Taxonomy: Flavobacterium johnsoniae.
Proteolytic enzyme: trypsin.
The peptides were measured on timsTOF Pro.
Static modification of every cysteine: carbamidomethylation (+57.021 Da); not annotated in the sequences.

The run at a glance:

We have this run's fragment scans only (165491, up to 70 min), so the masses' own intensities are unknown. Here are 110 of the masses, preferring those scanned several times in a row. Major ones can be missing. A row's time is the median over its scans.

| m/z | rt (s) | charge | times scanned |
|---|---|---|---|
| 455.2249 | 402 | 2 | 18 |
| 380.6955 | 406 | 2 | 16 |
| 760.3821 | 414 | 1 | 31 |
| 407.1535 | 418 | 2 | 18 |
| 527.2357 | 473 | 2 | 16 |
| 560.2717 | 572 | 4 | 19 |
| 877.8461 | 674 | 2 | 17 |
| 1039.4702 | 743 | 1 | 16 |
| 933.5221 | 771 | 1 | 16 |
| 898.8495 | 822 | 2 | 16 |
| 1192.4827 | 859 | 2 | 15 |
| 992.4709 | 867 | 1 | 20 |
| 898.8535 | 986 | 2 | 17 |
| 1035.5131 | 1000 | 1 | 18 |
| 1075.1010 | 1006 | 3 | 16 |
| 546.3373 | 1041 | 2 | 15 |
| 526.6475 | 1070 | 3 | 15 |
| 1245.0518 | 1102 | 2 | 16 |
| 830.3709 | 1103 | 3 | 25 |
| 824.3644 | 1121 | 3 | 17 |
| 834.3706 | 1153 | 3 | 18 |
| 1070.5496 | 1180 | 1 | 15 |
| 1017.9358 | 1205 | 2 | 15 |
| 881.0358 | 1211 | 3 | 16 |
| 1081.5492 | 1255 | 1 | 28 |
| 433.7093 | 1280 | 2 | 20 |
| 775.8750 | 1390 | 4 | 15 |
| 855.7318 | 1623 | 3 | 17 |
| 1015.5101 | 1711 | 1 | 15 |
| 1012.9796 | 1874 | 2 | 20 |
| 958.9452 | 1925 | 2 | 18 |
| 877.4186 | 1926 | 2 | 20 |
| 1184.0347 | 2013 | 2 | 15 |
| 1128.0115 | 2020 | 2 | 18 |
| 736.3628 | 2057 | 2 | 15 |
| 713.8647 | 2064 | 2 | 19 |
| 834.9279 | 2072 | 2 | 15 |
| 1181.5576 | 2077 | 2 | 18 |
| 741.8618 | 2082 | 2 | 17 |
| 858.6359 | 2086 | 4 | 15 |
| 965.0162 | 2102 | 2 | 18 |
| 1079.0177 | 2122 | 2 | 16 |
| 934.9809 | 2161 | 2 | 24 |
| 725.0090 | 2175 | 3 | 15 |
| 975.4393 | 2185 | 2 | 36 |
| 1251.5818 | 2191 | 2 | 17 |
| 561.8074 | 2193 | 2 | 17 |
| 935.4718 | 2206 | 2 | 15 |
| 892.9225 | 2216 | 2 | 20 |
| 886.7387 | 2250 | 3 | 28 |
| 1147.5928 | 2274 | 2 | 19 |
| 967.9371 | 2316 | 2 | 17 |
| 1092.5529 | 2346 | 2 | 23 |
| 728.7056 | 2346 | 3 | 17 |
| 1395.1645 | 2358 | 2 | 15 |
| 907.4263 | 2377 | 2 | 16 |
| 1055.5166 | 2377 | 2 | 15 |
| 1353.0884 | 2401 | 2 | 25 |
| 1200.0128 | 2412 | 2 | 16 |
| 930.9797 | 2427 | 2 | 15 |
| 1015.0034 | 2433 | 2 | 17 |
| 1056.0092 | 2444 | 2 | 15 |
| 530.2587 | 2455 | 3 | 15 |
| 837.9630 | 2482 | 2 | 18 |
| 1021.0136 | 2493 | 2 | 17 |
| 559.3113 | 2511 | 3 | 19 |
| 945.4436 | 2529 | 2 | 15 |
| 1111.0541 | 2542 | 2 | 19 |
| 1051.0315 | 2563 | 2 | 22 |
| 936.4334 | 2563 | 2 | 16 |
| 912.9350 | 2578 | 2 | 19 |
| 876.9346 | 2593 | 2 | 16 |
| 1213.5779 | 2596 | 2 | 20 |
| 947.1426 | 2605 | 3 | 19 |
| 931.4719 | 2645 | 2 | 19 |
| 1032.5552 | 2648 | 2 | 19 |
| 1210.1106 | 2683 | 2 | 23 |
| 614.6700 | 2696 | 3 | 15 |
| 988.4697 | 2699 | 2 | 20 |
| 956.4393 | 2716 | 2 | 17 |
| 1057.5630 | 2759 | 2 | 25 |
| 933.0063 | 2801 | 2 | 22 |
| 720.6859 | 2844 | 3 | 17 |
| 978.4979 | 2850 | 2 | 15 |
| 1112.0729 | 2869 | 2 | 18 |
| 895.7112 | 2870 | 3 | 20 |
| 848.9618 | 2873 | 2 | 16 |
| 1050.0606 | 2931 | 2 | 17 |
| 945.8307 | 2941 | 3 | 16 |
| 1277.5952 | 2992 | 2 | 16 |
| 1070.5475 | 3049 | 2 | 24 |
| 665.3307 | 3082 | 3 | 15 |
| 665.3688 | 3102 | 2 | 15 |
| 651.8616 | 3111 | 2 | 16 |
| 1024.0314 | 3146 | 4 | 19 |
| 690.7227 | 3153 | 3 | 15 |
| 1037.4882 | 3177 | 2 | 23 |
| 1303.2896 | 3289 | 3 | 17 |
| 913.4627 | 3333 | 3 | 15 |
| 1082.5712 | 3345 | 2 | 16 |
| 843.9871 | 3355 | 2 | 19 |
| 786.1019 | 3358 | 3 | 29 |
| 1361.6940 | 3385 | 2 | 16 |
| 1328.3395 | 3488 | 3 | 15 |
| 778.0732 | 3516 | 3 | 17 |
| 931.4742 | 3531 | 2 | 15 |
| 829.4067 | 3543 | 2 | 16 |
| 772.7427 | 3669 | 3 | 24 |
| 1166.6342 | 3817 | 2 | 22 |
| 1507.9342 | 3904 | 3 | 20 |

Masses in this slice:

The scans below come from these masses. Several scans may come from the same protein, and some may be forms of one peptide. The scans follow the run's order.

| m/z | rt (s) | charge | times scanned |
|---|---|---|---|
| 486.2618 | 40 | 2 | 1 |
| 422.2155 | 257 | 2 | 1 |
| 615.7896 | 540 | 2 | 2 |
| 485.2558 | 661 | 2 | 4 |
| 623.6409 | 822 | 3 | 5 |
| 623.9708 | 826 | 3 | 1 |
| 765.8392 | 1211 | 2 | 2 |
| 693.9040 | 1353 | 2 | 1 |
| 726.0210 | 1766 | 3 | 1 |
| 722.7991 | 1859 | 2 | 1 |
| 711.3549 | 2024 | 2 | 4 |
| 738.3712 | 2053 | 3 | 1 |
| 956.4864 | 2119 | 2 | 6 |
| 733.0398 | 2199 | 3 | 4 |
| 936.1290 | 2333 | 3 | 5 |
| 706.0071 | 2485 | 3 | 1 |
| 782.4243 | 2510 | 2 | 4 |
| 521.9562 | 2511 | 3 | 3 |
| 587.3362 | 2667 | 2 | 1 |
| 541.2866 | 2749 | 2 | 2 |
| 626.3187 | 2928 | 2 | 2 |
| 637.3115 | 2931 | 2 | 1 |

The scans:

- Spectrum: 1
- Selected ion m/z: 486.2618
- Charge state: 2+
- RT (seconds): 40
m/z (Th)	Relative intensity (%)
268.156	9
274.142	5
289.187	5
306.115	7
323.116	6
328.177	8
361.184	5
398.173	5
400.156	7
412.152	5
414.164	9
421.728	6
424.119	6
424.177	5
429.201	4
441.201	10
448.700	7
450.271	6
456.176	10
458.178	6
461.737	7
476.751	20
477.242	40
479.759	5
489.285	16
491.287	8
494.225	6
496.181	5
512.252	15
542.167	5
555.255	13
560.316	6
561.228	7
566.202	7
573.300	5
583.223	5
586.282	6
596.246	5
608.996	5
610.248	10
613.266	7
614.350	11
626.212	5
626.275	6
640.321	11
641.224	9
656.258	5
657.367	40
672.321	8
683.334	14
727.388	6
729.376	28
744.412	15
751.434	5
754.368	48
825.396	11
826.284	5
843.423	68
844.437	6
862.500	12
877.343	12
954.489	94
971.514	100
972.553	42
Sequences that fit:
  KNDEPVAAK (confident, 99%)
Annotation: 289.187 is y_3; 614.350 is y_6; 683.334 is b_6; 729.376 is y_7; 754.368 is b_7; 825.396 is b_8; 843.423 is y_8; 971.514 is parent

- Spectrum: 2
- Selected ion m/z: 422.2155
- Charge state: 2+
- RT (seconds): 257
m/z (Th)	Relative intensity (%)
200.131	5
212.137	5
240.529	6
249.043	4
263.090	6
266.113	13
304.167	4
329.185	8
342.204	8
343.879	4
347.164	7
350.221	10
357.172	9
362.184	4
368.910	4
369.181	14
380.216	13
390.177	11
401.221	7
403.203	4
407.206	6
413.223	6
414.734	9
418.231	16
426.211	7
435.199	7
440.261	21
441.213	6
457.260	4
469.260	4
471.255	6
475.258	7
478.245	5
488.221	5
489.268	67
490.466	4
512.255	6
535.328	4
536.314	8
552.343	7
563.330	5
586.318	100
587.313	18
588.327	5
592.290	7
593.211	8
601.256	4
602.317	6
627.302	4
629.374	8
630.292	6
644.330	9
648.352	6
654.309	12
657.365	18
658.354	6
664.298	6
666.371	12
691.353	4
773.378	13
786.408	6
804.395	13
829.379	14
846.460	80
Sequences that fit:
  ADAPAAEAK (confident, 99%)
Annotation: 329.185 is y_7²⁺; 369.181 is internal PAAE; 418.231 is y_4; 471.255 is y_5-H2O; 489.268 is y_5; 586.318 is y_6; 657.365 is y_7

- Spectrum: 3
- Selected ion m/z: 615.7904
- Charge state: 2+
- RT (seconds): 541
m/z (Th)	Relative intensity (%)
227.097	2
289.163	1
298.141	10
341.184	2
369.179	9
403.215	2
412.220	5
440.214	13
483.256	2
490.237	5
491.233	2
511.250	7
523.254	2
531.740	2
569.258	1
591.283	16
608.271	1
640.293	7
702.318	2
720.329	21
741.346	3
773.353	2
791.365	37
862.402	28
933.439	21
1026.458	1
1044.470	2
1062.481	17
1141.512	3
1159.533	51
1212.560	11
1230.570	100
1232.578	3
Sequences that fit:
  APEAAAETSNGGR (confident, 99%)
Annotation: 289.163 is y_3; 298.141 is b_3; 341.184 is a_4; 369.179 is b_4; 412.220 is a_5; 440.214 is b_5; 483.256 is a_6; 490.237 is y_5; 511.250 is b_6; 531.740 is y_11²⁺; 569.258 is internal PEAAAE; 591.283 is y_6; 640.293 is b_7; 702.318 is y_7-H2O; 720.329 is y_7; 741.346 is b_8; 773.353 is y_8-H2O; 791.365 is y_8; 862.402 is y_9; 933.439 is y_10; 1044.470 is y_11-H2O; 1062.481 is y_11; 1141.512 is y_12-H2O; 1159.533 is y_12; 1230.570 is parent

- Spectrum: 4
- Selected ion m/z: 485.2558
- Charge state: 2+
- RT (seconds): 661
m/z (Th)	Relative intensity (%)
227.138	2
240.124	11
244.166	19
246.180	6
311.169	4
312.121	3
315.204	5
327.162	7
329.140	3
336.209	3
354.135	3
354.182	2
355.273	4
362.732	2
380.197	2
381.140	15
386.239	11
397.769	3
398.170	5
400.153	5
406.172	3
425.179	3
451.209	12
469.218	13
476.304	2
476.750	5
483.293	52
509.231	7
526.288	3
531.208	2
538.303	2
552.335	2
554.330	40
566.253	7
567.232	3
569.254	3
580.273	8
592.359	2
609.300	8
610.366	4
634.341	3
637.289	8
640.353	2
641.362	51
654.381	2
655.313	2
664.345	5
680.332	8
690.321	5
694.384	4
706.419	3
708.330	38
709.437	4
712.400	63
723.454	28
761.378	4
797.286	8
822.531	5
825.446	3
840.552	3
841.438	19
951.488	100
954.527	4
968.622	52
Sequences that fit:
  QEASAPAAPK (confident, 99%)
Annotation: 227.138 is y_2-NH3; 244.166 is y_2; 311.169 is internal APAA; 312.121 is b_3-NH3; 315.204 is y_3; 386.239 is y_4; 398.170 is b_4-H2O; 483.293 is y_5; 554.330 is y_6; 566.253 is b_6-H2O; 637.289 is b_7-H2O; 641.362 is y_7; 655.313 is b_7; 694.384 is y_8-H2O; 708.330 is b_8-H2O; 712.400 is y_8; 841.438 is y_9

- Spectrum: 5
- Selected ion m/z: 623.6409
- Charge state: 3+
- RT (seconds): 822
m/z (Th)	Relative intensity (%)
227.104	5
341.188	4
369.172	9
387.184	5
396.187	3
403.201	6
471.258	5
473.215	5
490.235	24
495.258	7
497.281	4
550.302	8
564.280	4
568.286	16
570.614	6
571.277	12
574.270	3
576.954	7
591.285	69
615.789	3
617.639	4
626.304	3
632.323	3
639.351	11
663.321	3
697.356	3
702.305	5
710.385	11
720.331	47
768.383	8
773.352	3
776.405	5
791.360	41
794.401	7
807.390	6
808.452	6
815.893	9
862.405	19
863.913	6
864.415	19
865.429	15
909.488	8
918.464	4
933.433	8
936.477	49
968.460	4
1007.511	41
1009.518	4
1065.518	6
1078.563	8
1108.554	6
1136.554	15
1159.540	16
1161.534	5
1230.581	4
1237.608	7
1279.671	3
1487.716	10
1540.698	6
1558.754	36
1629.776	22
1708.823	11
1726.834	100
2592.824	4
Compared with scan 3, this peptide measures about 638.33 Da heavier. The peaks in common include scan 3's y_5, y_6, y_7, y_8, y_9, y_10 and y_12. Shifted by that mass: scan 3's b_3 to 936.477 (b_10 here), b_4 to 1007.511 (b_11 here), b_5 to 1078.563 (b_12 here).
Sequences that fit:
  AAPAAEKAPEAAAETSNGGR (confident, 99%)
Annotation: 227.104 is internal PE; 387.184 is y_8-H2O²⁺; 396.187 is y_8²⁺; 403.201 is y_4; 473.215 is y_5-NH3; 490.235 is y_5; 495.258 is b_11-H2O²⁺; 591.285 is y_6; 615.789 is y_13²⁺; 617.639 is parent-H2O³⁺; 639.351 is b_7; 702.305 is y_7-H2O; 710.385 is b_8; 720.331 is y_7; 773.352 is y_8-H2O; 791.360 is y_8; 862.405 is y_9; 863.913 is y_18²⁺; 918.464 is b_10-H2O; 933.433 is y_10; 936.477 is b_10; 1007.511 is b_11; 1078.563 is b_12; 1159.540 is y_12; 1230.581 is y_13; 1487.716 is y_15; 1558.754 is y_16; 1629.776 is y_17; 1708.823 is y_18-H2O; 1726.834 is y_18

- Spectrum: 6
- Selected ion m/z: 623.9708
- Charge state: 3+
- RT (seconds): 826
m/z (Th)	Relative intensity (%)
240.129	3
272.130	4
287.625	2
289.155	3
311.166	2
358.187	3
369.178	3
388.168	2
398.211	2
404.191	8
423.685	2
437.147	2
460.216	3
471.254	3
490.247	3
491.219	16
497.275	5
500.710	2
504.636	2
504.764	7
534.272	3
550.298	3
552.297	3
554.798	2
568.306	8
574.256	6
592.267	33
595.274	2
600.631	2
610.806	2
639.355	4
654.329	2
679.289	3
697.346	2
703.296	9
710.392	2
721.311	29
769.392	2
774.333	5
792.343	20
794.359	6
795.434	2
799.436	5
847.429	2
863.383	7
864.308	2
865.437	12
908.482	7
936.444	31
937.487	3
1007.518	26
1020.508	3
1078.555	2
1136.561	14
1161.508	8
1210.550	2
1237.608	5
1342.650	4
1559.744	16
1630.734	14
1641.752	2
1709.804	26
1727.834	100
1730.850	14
Compared with scan 5, the neutral mass is about 0.99 Da heavier. Recurring here: scan 5's b_7, b_8, b_11 and b_12. Shifted by that mass: scan 5's y_4 to 404.191, y_5 to 491.219, y_6 to 592.267, y_7 to 721.311, y_8 to 792.343.
Sequences that fit:
  AAPAAEKAPEAAAETSN(deam)GGR (probable, 95%)
Annotation: 272.130 is y_3-NH3; 311.166 is b_4; 369.178 is internal PAAE; 388.168 is y_8-NH3²⁺; 404.191 is y_4; 423.685 is y_9-NH3²⁺; 491.219 is y_5; 497.275 is internal PAAEK; 568.306 is internal PAAEKA; 574.256 is y_6-H2O; 592.267 is y_6; 639.355 is b_7; 703.296 is y_7-H2O; 710.392 is b_8; 721.311 is y_7; 774.333 is y_8-H2O; 792.343 is y_8; 863.383 is y_9; 1007.518 is b_11; 1078.555 is b_12; 1342.650 is y_14-NH3; 1559.744 is y_16; 1709.804 is y_18-H2O; 1727.834 is y_18

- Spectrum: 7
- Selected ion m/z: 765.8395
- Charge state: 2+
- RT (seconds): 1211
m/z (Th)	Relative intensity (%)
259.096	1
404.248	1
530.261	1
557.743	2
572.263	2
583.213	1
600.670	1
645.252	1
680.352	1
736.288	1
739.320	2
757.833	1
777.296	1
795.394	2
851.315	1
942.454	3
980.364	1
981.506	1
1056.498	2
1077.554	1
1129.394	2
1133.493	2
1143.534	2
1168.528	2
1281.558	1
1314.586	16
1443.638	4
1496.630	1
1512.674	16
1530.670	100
Sequences that fit:
  SEGNSNFDEFEKK (confident, 99%)
Annotation: 404.248 is y_3; 572.263 is y_9²⁺; 680.352 is y_5; 736.288 is b_7; 795.394 is y_6; 851.315 is b_8; 942.454 is y_7; 980.364 is b_9; 1056.498 is y_8; 1143.534 is y_9; 1314.586 is y_11; 1443.638 is y_12; 1530.670 is parent

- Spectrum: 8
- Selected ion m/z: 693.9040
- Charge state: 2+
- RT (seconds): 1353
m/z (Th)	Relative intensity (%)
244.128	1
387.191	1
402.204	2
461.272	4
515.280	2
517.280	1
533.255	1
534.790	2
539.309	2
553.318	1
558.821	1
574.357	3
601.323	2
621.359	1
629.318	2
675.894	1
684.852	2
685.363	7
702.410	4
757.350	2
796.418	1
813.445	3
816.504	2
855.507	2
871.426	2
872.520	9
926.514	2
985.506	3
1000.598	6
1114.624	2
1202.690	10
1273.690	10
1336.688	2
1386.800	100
Sequences that fit:
  IASDKGIQLSQVK (confident, 99%)
Annotation: 387.191 is b_4; 461.272 is y_4; 515.280 is b_5; 574.357 is y_5; 702.410 is y_6; 796.418 is b_8-NH3; 813.445 is b_8; 855.507 is y_8-NH3; 872.520 is y_8; 926.514 is b_9; 1000.598 is y_9; 1202.690 is y_11; 1273.690 is y_12; 1386.800 is parent

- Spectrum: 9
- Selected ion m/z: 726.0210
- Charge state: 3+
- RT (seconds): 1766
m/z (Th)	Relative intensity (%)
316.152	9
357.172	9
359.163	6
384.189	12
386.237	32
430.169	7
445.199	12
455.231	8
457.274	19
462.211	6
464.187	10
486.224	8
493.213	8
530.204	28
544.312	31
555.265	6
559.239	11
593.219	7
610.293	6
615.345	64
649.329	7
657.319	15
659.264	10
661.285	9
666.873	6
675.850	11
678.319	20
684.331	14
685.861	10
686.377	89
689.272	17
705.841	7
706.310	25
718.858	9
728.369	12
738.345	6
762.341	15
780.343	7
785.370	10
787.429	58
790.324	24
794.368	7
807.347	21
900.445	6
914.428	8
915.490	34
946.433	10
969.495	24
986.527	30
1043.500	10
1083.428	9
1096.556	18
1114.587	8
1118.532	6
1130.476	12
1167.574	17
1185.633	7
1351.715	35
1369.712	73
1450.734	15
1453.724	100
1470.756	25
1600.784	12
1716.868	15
Sequences that fit:
  SDIENFTPSAQAQTAASAPAAK (confident, 99%)
Annotation: 316.152 is b_3; 384.189 is internal PSAQ; 386.237 is y_4; 445.199 is b_4; 457.274 is y_5; 544.312 is y_6; 559.239 is b_5; 615.345 is y_7; 686.377 is y_8; 689.272 is b_6-NH3; 706.310 is b_6; 787.429 is y_9; 790.324 is b_7-NH3; 807.347 is b_7; 915.490 is y_10; 969.495 is y_11-NH3; 986.527 is y_11; 1096.556 is y_12-H2O; 1114.587 is y_12; 1185.633 is y_13; 1351.715 is y_15-H2O; 1369.712 is y_15; 1453.724 is y_16-NH3; 1470.756 is y_16; 1600.784 is y_17-NH3

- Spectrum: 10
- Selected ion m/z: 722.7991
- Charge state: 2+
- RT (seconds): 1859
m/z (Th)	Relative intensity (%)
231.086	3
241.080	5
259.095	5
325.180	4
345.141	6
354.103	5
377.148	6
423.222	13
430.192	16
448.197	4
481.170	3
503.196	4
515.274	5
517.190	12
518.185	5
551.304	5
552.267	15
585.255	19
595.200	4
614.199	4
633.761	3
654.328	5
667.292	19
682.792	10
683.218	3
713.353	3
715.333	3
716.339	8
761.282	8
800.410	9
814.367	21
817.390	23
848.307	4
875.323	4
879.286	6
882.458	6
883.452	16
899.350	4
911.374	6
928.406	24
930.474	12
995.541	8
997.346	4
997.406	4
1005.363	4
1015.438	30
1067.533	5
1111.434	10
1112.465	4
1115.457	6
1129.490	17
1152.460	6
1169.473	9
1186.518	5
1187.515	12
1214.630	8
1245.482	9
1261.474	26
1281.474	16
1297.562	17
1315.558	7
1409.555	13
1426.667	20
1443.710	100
Sequences that fit:
  (ac)-SEGNSNFDEFEK (confident, 99%)
Annotation: 241.080 is b_2-H2O; 259.095 is b_2; 377.148 is internal NFD; 423.222 is y_3; 517.190 is b_5; 552.267 is y_4; 614.199 is b_6-NH3; 667.292 is y_5; 761.282 is b_7-NH3; 814.367 is y_6; 875.323 is b_8-H2O; 911.374 is y_7-NH3; 928.406 is y_7; 1005.363 is b_9-NH3; 1015.438 is y_8; 1112.465 is y_9-NH3; 1129.490 is y_9; 1169.473 is y_10-NH3; 1186.518 is y_10; 1281.474 is b_11-NH3; 1315.558 is y_11

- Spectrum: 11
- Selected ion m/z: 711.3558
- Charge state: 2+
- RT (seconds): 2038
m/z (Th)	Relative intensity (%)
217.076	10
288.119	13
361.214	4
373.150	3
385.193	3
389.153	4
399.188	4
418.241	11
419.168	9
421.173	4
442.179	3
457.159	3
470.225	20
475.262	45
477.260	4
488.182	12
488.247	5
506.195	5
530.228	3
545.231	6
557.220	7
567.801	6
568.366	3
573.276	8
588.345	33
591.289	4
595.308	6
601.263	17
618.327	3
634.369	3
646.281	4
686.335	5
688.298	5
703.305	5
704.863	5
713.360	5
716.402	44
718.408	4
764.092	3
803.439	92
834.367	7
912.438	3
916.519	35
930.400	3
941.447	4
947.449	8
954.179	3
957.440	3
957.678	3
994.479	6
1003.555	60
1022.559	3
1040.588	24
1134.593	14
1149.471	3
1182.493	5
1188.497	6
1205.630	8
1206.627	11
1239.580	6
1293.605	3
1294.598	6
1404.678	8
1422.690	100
Sequences that fit:
  TDAMSLSQIGGSVR (confident, 99%)
Annotation: 288.119 is b_3; 418.241 is y_4; 475.262 is y_5; 488.182 is b_5-H2O; 506.195 is b_5; 567.801 is y_11²⁺; 588.345 is y_6; 601.263 is b_6-H2O; 688.298 is b_7-H2O; 716.402 is y_7; 803.439 is y_8; 834.367 is b_8; 916.519 is y_9; 947.449 is b_9; 1003.555 is y_10; 1134.593 is y_11; 1205.630 is y_12; 1206.627 is y_12 13C

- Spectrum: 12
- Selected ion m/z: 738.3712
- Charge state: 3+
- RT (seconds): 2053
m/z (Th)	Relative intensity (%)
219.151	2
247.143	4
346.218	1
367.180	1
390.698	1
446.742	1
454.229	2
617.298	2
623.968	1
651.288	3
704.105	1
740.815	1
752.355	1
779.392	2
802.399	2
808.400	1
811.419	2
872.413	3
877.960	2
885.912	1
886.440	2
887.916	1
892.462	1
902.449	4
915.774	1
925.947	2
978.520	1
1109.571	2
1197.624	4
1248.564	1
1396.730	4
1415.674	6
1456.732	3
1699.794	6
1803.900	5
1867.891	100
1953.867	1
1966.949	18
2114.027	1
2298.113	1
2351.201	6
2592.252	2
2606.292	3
Sequences that fit:
  VFVPAGEVYTEEIKNSQM(ox)R (probable, 90%)
Annotation: 219.151 is a_2; 247.143 is b_2; 346.218 is b_3; 446.742 is y_7²⁺; 454.229 is internal PAGEV; 617.298 is y_10-H2O²⁺; 651.288 is y_5; 779.392 is y_6; 885.912 is y_15²⁺; 892.462 is y_7; 925.947 is y_16-NH3²⁺; 1699.794 is y_14; 1867.891 is y_16; 1966.949 is y_17; 2114.027 is y_18

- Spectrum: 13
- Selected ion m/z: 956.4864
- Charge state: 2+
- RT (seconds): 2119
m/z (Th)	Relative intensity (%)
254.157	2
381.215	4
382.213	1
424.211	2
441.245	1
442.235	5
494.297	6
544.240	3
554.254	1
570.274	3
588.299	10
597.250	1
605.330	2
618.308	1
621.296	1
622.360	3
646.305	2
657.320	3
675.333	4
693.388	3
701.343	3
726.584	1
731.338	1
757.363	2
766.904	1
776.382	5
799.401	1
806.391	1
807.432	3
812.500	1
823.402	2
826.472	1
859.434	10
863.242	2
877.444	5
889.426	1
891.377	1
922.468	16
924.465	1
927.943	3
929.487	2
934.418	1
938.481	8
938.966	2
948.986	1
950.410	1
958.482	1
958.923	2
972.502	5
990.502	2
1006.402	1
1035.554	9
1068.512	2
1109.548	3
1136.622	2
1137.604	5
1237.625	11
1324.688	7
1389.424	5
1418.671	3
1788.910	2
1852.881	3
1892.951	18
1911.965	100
Sequences that fit:
  GTISTQSTTLDNAQLSFK (confident, 99%)
Annotation: 381.215 is y_3; 442.235 is b_5-H2O; 494.297 is y_4; 588.299 is b_6; 605.330 is y_5-NH3; 622.360 is y_5; 657.320 is b_7-H2O; 675.333 is b_7; 693.388 is y_6; 776.382 is b_8; 807.432 is y_7; 877.444 is y_16²⁺; 922.468 is y_8; 972.502 is b_10-H2O; 990.502 is b_10; 1035.554 is y_9; 1237.625 is y_11; 1324.688 is y_12; 1418.671 is b_14; 1911.965 is parent

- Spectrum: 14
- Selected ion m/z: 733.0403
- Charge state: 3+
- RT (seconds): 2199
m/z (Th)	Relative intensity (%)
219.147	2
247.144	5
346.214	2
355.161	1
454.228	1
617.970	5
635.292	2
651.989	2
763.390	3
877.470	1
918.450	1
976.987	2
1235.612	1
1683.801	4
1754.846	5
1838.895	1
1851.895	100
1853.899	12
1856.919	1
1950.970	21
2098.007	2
Against scan 12, the neutral mass is about 15.99 Da lighter. Shared peaks include scan 12's b_2 and b_3. Moved by the same mass: scan 12's y_5 to 635.292, y_6 to 763.390, y_14 to 1683.801, y_16 to 1851.895, y_17 to 1950.970.
Sequences that fit:
  VFVPAGEVYTEEIKNSQMR (probable, 90%)
Annotation: 219.147 is a_2; 247.144 is b_2; 346.214 is b_3; 355.161 is internal PAGE; 454.228 is internal PAGEV; 617.970 is y_16³⁺; 635.292 is y_5; 763.390 is y_6; 1235.612 is y_10; 1683.801 is y_14; 1754.846 is y_15; 1851.895 is y_16; 1950.970 is y_17; 2098.007 is y_18

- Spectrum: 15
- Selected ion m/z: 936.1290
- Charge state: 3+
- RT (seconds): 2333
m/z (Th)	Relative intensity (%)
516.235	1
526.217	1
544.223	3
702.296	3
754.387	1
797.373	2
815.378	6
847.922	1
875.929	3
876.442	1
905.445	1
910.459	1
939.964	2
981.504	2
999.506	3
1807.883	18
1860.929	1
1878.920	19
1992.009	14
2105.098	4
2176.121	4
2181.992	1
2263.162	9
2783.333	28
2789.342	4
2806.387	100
Sequences that fit:
  EGEDISALLAGGDAPAAEAPKADAPAAEAK (probable, 90%)
Annotation: 526.217 is b_5-H2O; 544.223 is b_5; 702.296 is b_7; 754.387 is y_16²⁺; 797.373 is b_8-H2O; 815.378 is b_8; 875.929 is y_19²⁺; 910.459 is b_9-H2O; 939.964 is y_21²⁺; 999.506 is b_10; 1807.883 is y_20; 1860.929 is y_21-H2O; 1878.920 is y_21; 1992.009 is y_22; 2105.098 is y_23; 2176.121 is y_24; 2263.162 is y_25; 2806.387 is parent

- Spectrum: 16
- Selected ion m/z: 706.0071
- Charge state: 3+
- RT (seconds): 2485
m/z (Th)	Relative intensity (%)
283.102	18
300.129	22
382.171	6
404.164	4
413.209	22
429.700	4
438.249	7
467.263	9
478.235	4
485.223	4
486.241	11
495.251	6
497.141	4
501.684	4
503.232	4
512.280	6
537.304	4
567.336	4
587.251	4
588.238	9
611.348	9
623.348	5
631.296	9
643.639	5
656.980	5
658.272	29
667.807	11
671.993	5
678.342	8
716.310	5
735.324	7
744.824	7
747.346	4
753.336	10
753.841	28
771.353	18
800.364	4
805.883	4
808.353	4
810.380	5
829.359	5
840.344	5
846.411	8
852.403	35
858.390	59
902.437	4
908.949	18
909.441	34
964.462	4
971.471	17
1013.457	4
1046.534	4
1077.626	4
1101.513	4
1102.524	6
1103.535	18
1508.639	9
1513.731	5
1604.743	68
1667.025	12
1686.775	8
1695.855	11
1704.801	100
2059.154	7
Sequences that fit:
  NGQIVVGNTMMLSLACDHR (confident, 99%)
Annotation: 283.102 is b_3-NH3; 300.129 is b_3; 413.209 is b_4; 429.700 is y_7²⁺; 486.241 is y_8²⁺; 495.251 is b_5-NH3; 512.280 is b_5; 611.348 is b_6; 658.272 is y_5; 667.807 is y_11²⁺; 716.310 is y_12-NH3²⁺; 744.824 is y_13-NH3²⁺; 753.336 is y_13²⁺; 771.353 is y_6; 852.403 is y_15²⁺; 858.390 is y_7; 908.949 is y_16²⁺; 964.462 is y_17-NH3²⁺; 971.471 is y_8; 1102.524 is y_9; 1604.743 is y_14; 1686.775 is y_15-NH3

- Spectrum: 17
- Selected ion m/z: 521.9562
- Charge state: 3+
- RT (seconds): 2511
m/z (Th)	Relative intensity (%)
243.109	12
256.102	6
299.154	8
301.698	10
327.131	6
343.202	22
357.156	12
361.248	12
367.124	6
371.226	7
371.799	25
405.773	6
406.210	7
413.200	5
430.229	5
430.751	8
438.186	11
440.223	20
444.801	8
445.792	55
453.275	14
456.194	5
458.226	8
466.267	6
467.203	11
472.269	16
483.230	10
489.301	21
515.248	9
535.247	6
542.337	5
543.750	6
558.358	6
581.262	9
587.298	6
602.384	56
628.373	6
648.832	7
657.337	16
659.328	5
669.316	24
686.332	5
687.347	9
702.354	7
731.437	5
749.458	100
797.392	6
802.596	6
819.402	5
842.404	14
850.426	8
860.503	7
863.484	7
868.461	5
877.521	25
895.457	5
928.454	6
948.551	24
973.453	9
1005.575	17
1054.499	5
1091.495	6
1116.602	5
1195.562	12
Sequences that fit:
  TIDGATGAQFLQTLK (probable, 90%)
Annotation: 301.698 is y_5²⁺; 361.248 is y_3; 430.229 is a_5; 430.751 is y_7-NH3²⁺; 458.226 is b_5; 466.267 is y_8-NH3²⁺; 472.269 is y_4-NH3; 489.301 is y_4; 602.384 is y_5; 669.316 is b_8-H2O; 731.437 is y_6-H2O; 749.458 is y_6; 797.392 is b_9-H2O; 860.503 is y_7-NH3; 877.521 is y_7; 948.551 is y_8; 1005.575 is y_9

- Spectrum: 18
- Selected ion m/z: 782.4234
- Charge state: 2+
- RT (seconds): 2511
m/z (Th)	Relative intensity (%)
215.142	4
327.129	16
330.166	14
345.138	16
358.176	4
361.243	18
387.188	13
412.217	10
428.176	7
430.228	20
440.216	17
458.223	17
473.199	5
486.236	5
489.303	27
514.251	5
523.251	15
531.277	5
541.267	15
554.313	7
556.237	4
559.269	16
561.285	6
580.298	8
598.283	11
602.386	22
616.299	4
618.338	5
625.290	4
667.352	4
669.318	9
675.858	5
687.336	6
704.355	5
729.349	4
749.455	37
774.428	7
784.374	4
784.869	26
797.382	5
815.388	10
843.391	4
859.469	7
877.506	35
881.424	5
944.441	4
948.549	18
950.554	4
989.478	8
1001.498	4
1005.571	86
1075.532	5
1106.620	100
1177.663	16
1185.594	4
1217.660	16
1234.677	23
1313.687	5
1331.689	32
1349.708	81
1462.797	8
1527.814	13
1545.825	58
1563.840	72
The same neutral mass as scan 17, in a different charge state and at about the same time. The peaks in common include scan 17's b_5, y_3, y_4, y_5, y_6, y_7, y_8 and y_9.
Sequences that fit:
  TIDGATGAQFLQTLK (confident, 99%)
Annotation: 215.142 is b_2; 330.166 is b_3; 345.138 is internal DGAT; 361.243 is y_3; 387.188 is b_4; 430.228 is a_5; 440.216 is b_5-H2O; 458.223 is b_5; 489.303 is y_4; 531.277 is a_6; 541.267 is b_6-H2O; 559.269 is b_6; 598.283 is b_7-H2O; 602.386 is y_5; 616.299 is b_7; 669.318 is b_8-H2O; 687.336 is b_8; 749.455 is y_6; 797.382 is b_9-H2O; 815.388 is b_9; 877.506 is y_7; 944.441 is b_10-H2O; 948.549 is y_8; 1005.571 is y_9; 1075.532 is b_11; 1106.620 is y_10; 1177.663 is y_11; 1185.594 is b_12-H2O; 1217.660 is y_12-NH3; 1234.677 is y_12; 1331.689 is y_13-H2O; 1349.708 is y_13; 1462.797 is y_14; 1563.840 is parent

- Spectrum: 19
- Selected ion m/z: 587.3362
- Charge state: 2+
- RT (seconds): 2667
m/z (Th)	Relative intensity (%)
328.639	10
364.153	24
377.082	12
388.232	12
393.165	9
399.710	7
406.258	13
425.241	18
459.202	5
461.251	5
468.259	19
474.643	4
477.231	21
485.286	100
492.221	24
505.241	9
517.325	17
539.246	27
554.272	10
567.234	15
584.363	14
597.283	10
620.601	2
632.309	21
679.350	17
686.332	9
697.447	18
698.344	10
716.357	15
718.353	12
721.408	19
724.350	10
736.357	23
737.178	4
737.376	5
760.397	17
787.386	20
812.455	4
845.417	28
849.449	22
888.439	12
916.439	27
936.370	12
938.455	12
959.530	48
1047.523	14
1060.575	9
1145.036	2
Sequences that fit:
  LTFDLVPGGVR (confident, 99%)
Annotation: 364.153 is internal TFD; 388.232 is y_4; 425.241 is internal DLVP; 468.259 is y_5-NH3; 477.231 is b_4; 485.286 is y_5; 584.363 is y_6; 697.447 is y_7; 812.455 is y_8; 959.530 is y_9; 1060.575 is y_10

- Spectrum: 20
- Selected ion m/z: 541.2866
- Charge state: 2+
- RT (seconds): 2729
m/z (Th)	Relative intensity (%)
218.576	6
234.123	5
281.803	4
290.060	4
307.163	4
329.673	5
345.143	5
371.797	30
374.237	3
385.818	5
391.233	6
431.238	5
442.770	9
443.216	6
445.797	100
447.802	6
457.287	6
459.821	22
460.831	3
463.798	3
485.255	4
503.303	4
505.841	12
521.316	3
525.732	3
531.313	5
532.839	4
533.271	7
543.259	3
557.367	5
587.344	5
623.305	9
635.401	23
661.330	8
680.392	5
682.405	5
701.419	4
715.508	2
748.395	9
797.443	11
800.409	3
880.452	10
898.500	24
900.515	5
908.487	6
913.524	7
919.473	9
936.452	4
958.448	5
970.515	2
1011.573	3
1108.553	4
Sequences that fit: unidentified

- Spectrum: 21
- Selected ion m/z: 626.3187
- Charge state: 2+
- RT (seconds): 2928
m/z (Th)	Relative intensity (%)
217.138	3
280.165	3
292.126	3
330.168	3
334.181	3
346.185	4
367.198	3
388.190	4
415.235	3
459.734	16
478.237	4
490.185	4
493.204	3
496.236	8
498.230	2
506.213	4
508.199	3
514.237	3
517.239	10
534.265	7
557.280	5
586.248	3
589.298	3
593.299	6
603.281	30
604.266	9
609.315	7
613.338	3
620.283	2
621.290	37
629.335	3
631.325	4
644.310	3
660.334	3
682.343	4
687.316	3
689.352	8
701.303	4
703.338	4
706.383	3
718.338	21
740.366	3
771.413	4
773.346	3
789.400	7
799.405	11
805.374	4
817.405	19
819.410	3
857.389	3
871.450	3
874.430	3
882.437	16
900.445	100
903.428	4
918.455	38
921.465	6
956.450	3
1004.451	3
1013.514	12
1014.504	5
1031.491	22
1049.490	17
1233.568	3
Sequences that fit:
  QYIESPVTMLA (confident, 99%)
Annotation: 292.126 is b_2; 330.168 is internal IES; 334.181 is y_3; 388.190 is b_3-NH3; 517.239 is b_4-NH3; 534.265 is b_4; 603.281 is b_5-H2O; 604.266 is b_5-NH3; 613.338 is y_6-H2O; 621.290 is b_5; 701.303 is b_6-NH3; 718.338 is b_6; 799.405 is b_7-H2O; 817.405 is b_7; 900.445 is b_8-H2O; 918.455 is b_8; 1031.491 is b_9-H2O; 1049.490 is b_9

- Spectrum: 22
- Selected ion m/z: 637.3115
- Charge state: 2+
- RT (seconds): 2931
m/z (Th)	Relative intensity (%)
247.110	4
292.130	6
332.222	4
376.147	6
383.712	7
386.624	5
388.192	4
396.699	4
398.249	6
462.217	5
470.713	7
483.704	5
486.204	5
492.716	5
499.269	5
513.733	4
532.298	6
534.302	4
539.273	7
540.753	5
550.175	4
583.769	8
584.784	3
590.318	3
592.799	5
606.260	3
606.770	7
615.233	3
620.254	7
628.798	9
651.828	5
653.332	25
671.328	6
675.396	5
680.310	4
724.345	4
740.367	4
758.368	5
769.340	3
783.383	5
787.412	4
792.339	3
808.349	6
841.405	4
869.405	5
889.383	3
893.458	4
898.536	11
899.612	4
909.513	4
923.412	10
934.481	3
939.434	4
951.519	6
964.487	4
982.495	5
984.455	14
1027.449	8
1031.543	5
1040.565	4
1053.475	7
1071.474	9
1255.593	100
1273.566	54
Sequences that fit: unassigned

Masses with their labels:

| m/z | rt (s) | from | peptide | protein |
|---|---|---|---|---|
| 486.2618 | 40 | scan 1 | KNDEPVAAK | Uncharacterized protein (A0A1M6R1M9) |
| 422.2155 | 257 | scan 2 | ADAPAAEAK | Dihydrolipoamide acetyltransferase component of pyruvate dehydrogenase complex (A5FJN7) |
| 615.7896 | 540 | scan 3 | APEAAAETSNGGR | Dihydrolipoamide acetyltransferase component of pyruvate dehydrogenase complex (A5FJN7) |
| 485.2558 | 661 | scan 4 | QEASAPAAPK | Dihydrolipoamide acetyltransferase component of pyruvate dehydrogenase complex (A5FJN7) |
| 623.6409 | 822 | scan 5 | AAPAAEKAPEAAAETSNGGR | Dihydrolipoamide acetyltransferase component of pyruvate dehydrogenase complex (A5FJN7) |
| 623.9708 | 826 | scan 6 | AAPAAEKAPEAAAETSN(deam)GGR | Dihydrolipoamide acetyltransferase component of pyruvate dehydrogenase complex (A5FJN7) |
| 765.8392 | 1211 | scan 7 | SEGNSNFDEFEKK | Uncharacterized protein (A0A1M6R1M9) |
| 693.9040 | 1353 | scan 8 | IASDKGIQLSQVK | Dihydrolipoamide acetyltransferase component of pyruvate dehydrogenase complex (A5FJN7) |
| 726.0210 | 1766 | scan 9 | SDIENFTPSAQAQTAASAPAAK | Dihydrolipoamide acetyltransferase component of pyruvate dehydrogenase complex (A5FJN7) |
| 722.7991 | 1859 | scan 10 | (ac)-SEGNSNFDEFEK | Uncharacterized protein (A0A1M6R1M9) |
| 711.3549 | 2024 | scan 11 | TDAMSLSQIGGSVR | Dihydrolipoamide acetyltransferase component of pyruvate dehydrogenase complex (A5FJN7) |
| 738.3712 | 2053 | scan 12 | VFVPAGEVYTEEIKNSQM(ox)R | Dihydrolipoamide acetyltransferase component of pyruvate dehydrogenase complex (A5FJN7) |
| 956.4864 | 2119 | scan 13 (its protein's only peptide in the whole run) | GTISTQSTTLDNAQLSFK | Osmotically inducible protein OsmC (A0A1M5PDI8) (rests on one peptide) |
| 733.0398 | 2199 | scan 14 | VFVPAGEVYTEEIKNSQMR | Dihydrolipoamide acetyltransferase component of pyruvate dehydrogenase complex (A5FJN7) |
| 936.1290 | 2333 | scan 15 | EGEDISALLAGGDAPAAEAPKADAPAAEAK | Dihydrolipoamide acetyltransferase component of pyruvate dehydrogenase complex (A5FJN7) |
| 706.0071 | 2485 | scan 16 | NGQIVVGNTMMLSLACDHR | Dihydrolipoamide acetyltransferase component of pyruvate dehydrogenase complex (A5FJN7) |
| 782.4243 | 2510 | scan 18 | TIDGATGAQFLQTLK | Dihydrolipoamide acetyltransferase component of pyruvate dehydrogenase complex (A5FJN7) |
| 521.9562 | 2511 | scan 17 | TIDGATGAQFLQTLK | Dihydrolipoamide acetyltransferase component of pyruvate dehydrogenase complex (A5FJN7) |
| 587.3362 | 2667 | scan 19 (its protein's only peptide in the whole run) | LTFDLVPGGVR | Uncharacterized protein (A0A1M5ULC3) (rests on one peptide) |
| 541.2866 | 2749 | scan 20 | unknown | - |
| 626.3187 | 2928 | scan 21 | QYIESPVTMLA | Dihydrolipoamide acetyltransferase component of pyruvate dehydrogenase complex (A5FJN7) |
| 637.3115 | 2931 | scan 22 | unknown | - |

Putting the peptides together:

- Scans 1, 7 and 10: 3 peptides of Uncharacterized protein (SAMN05444388_101399, A0A1M6R1M9). These scans cover residues 2-14 and 45-53 of its 79 residues.
- Scans 2, 3, 4, 5, 6, 8, 9, 11, 12, 14, 15, 16, 17, 18 and 21: 12 peptides of Dihydrolipoamide acetyltransferase component of pyruvate dehydrogenase complex (Fjoh_1552, A5FJN7). These scans cover residues 79-108, 229-248, 258-270, 281-331, 429-442 and 501-545 of its 545 residues.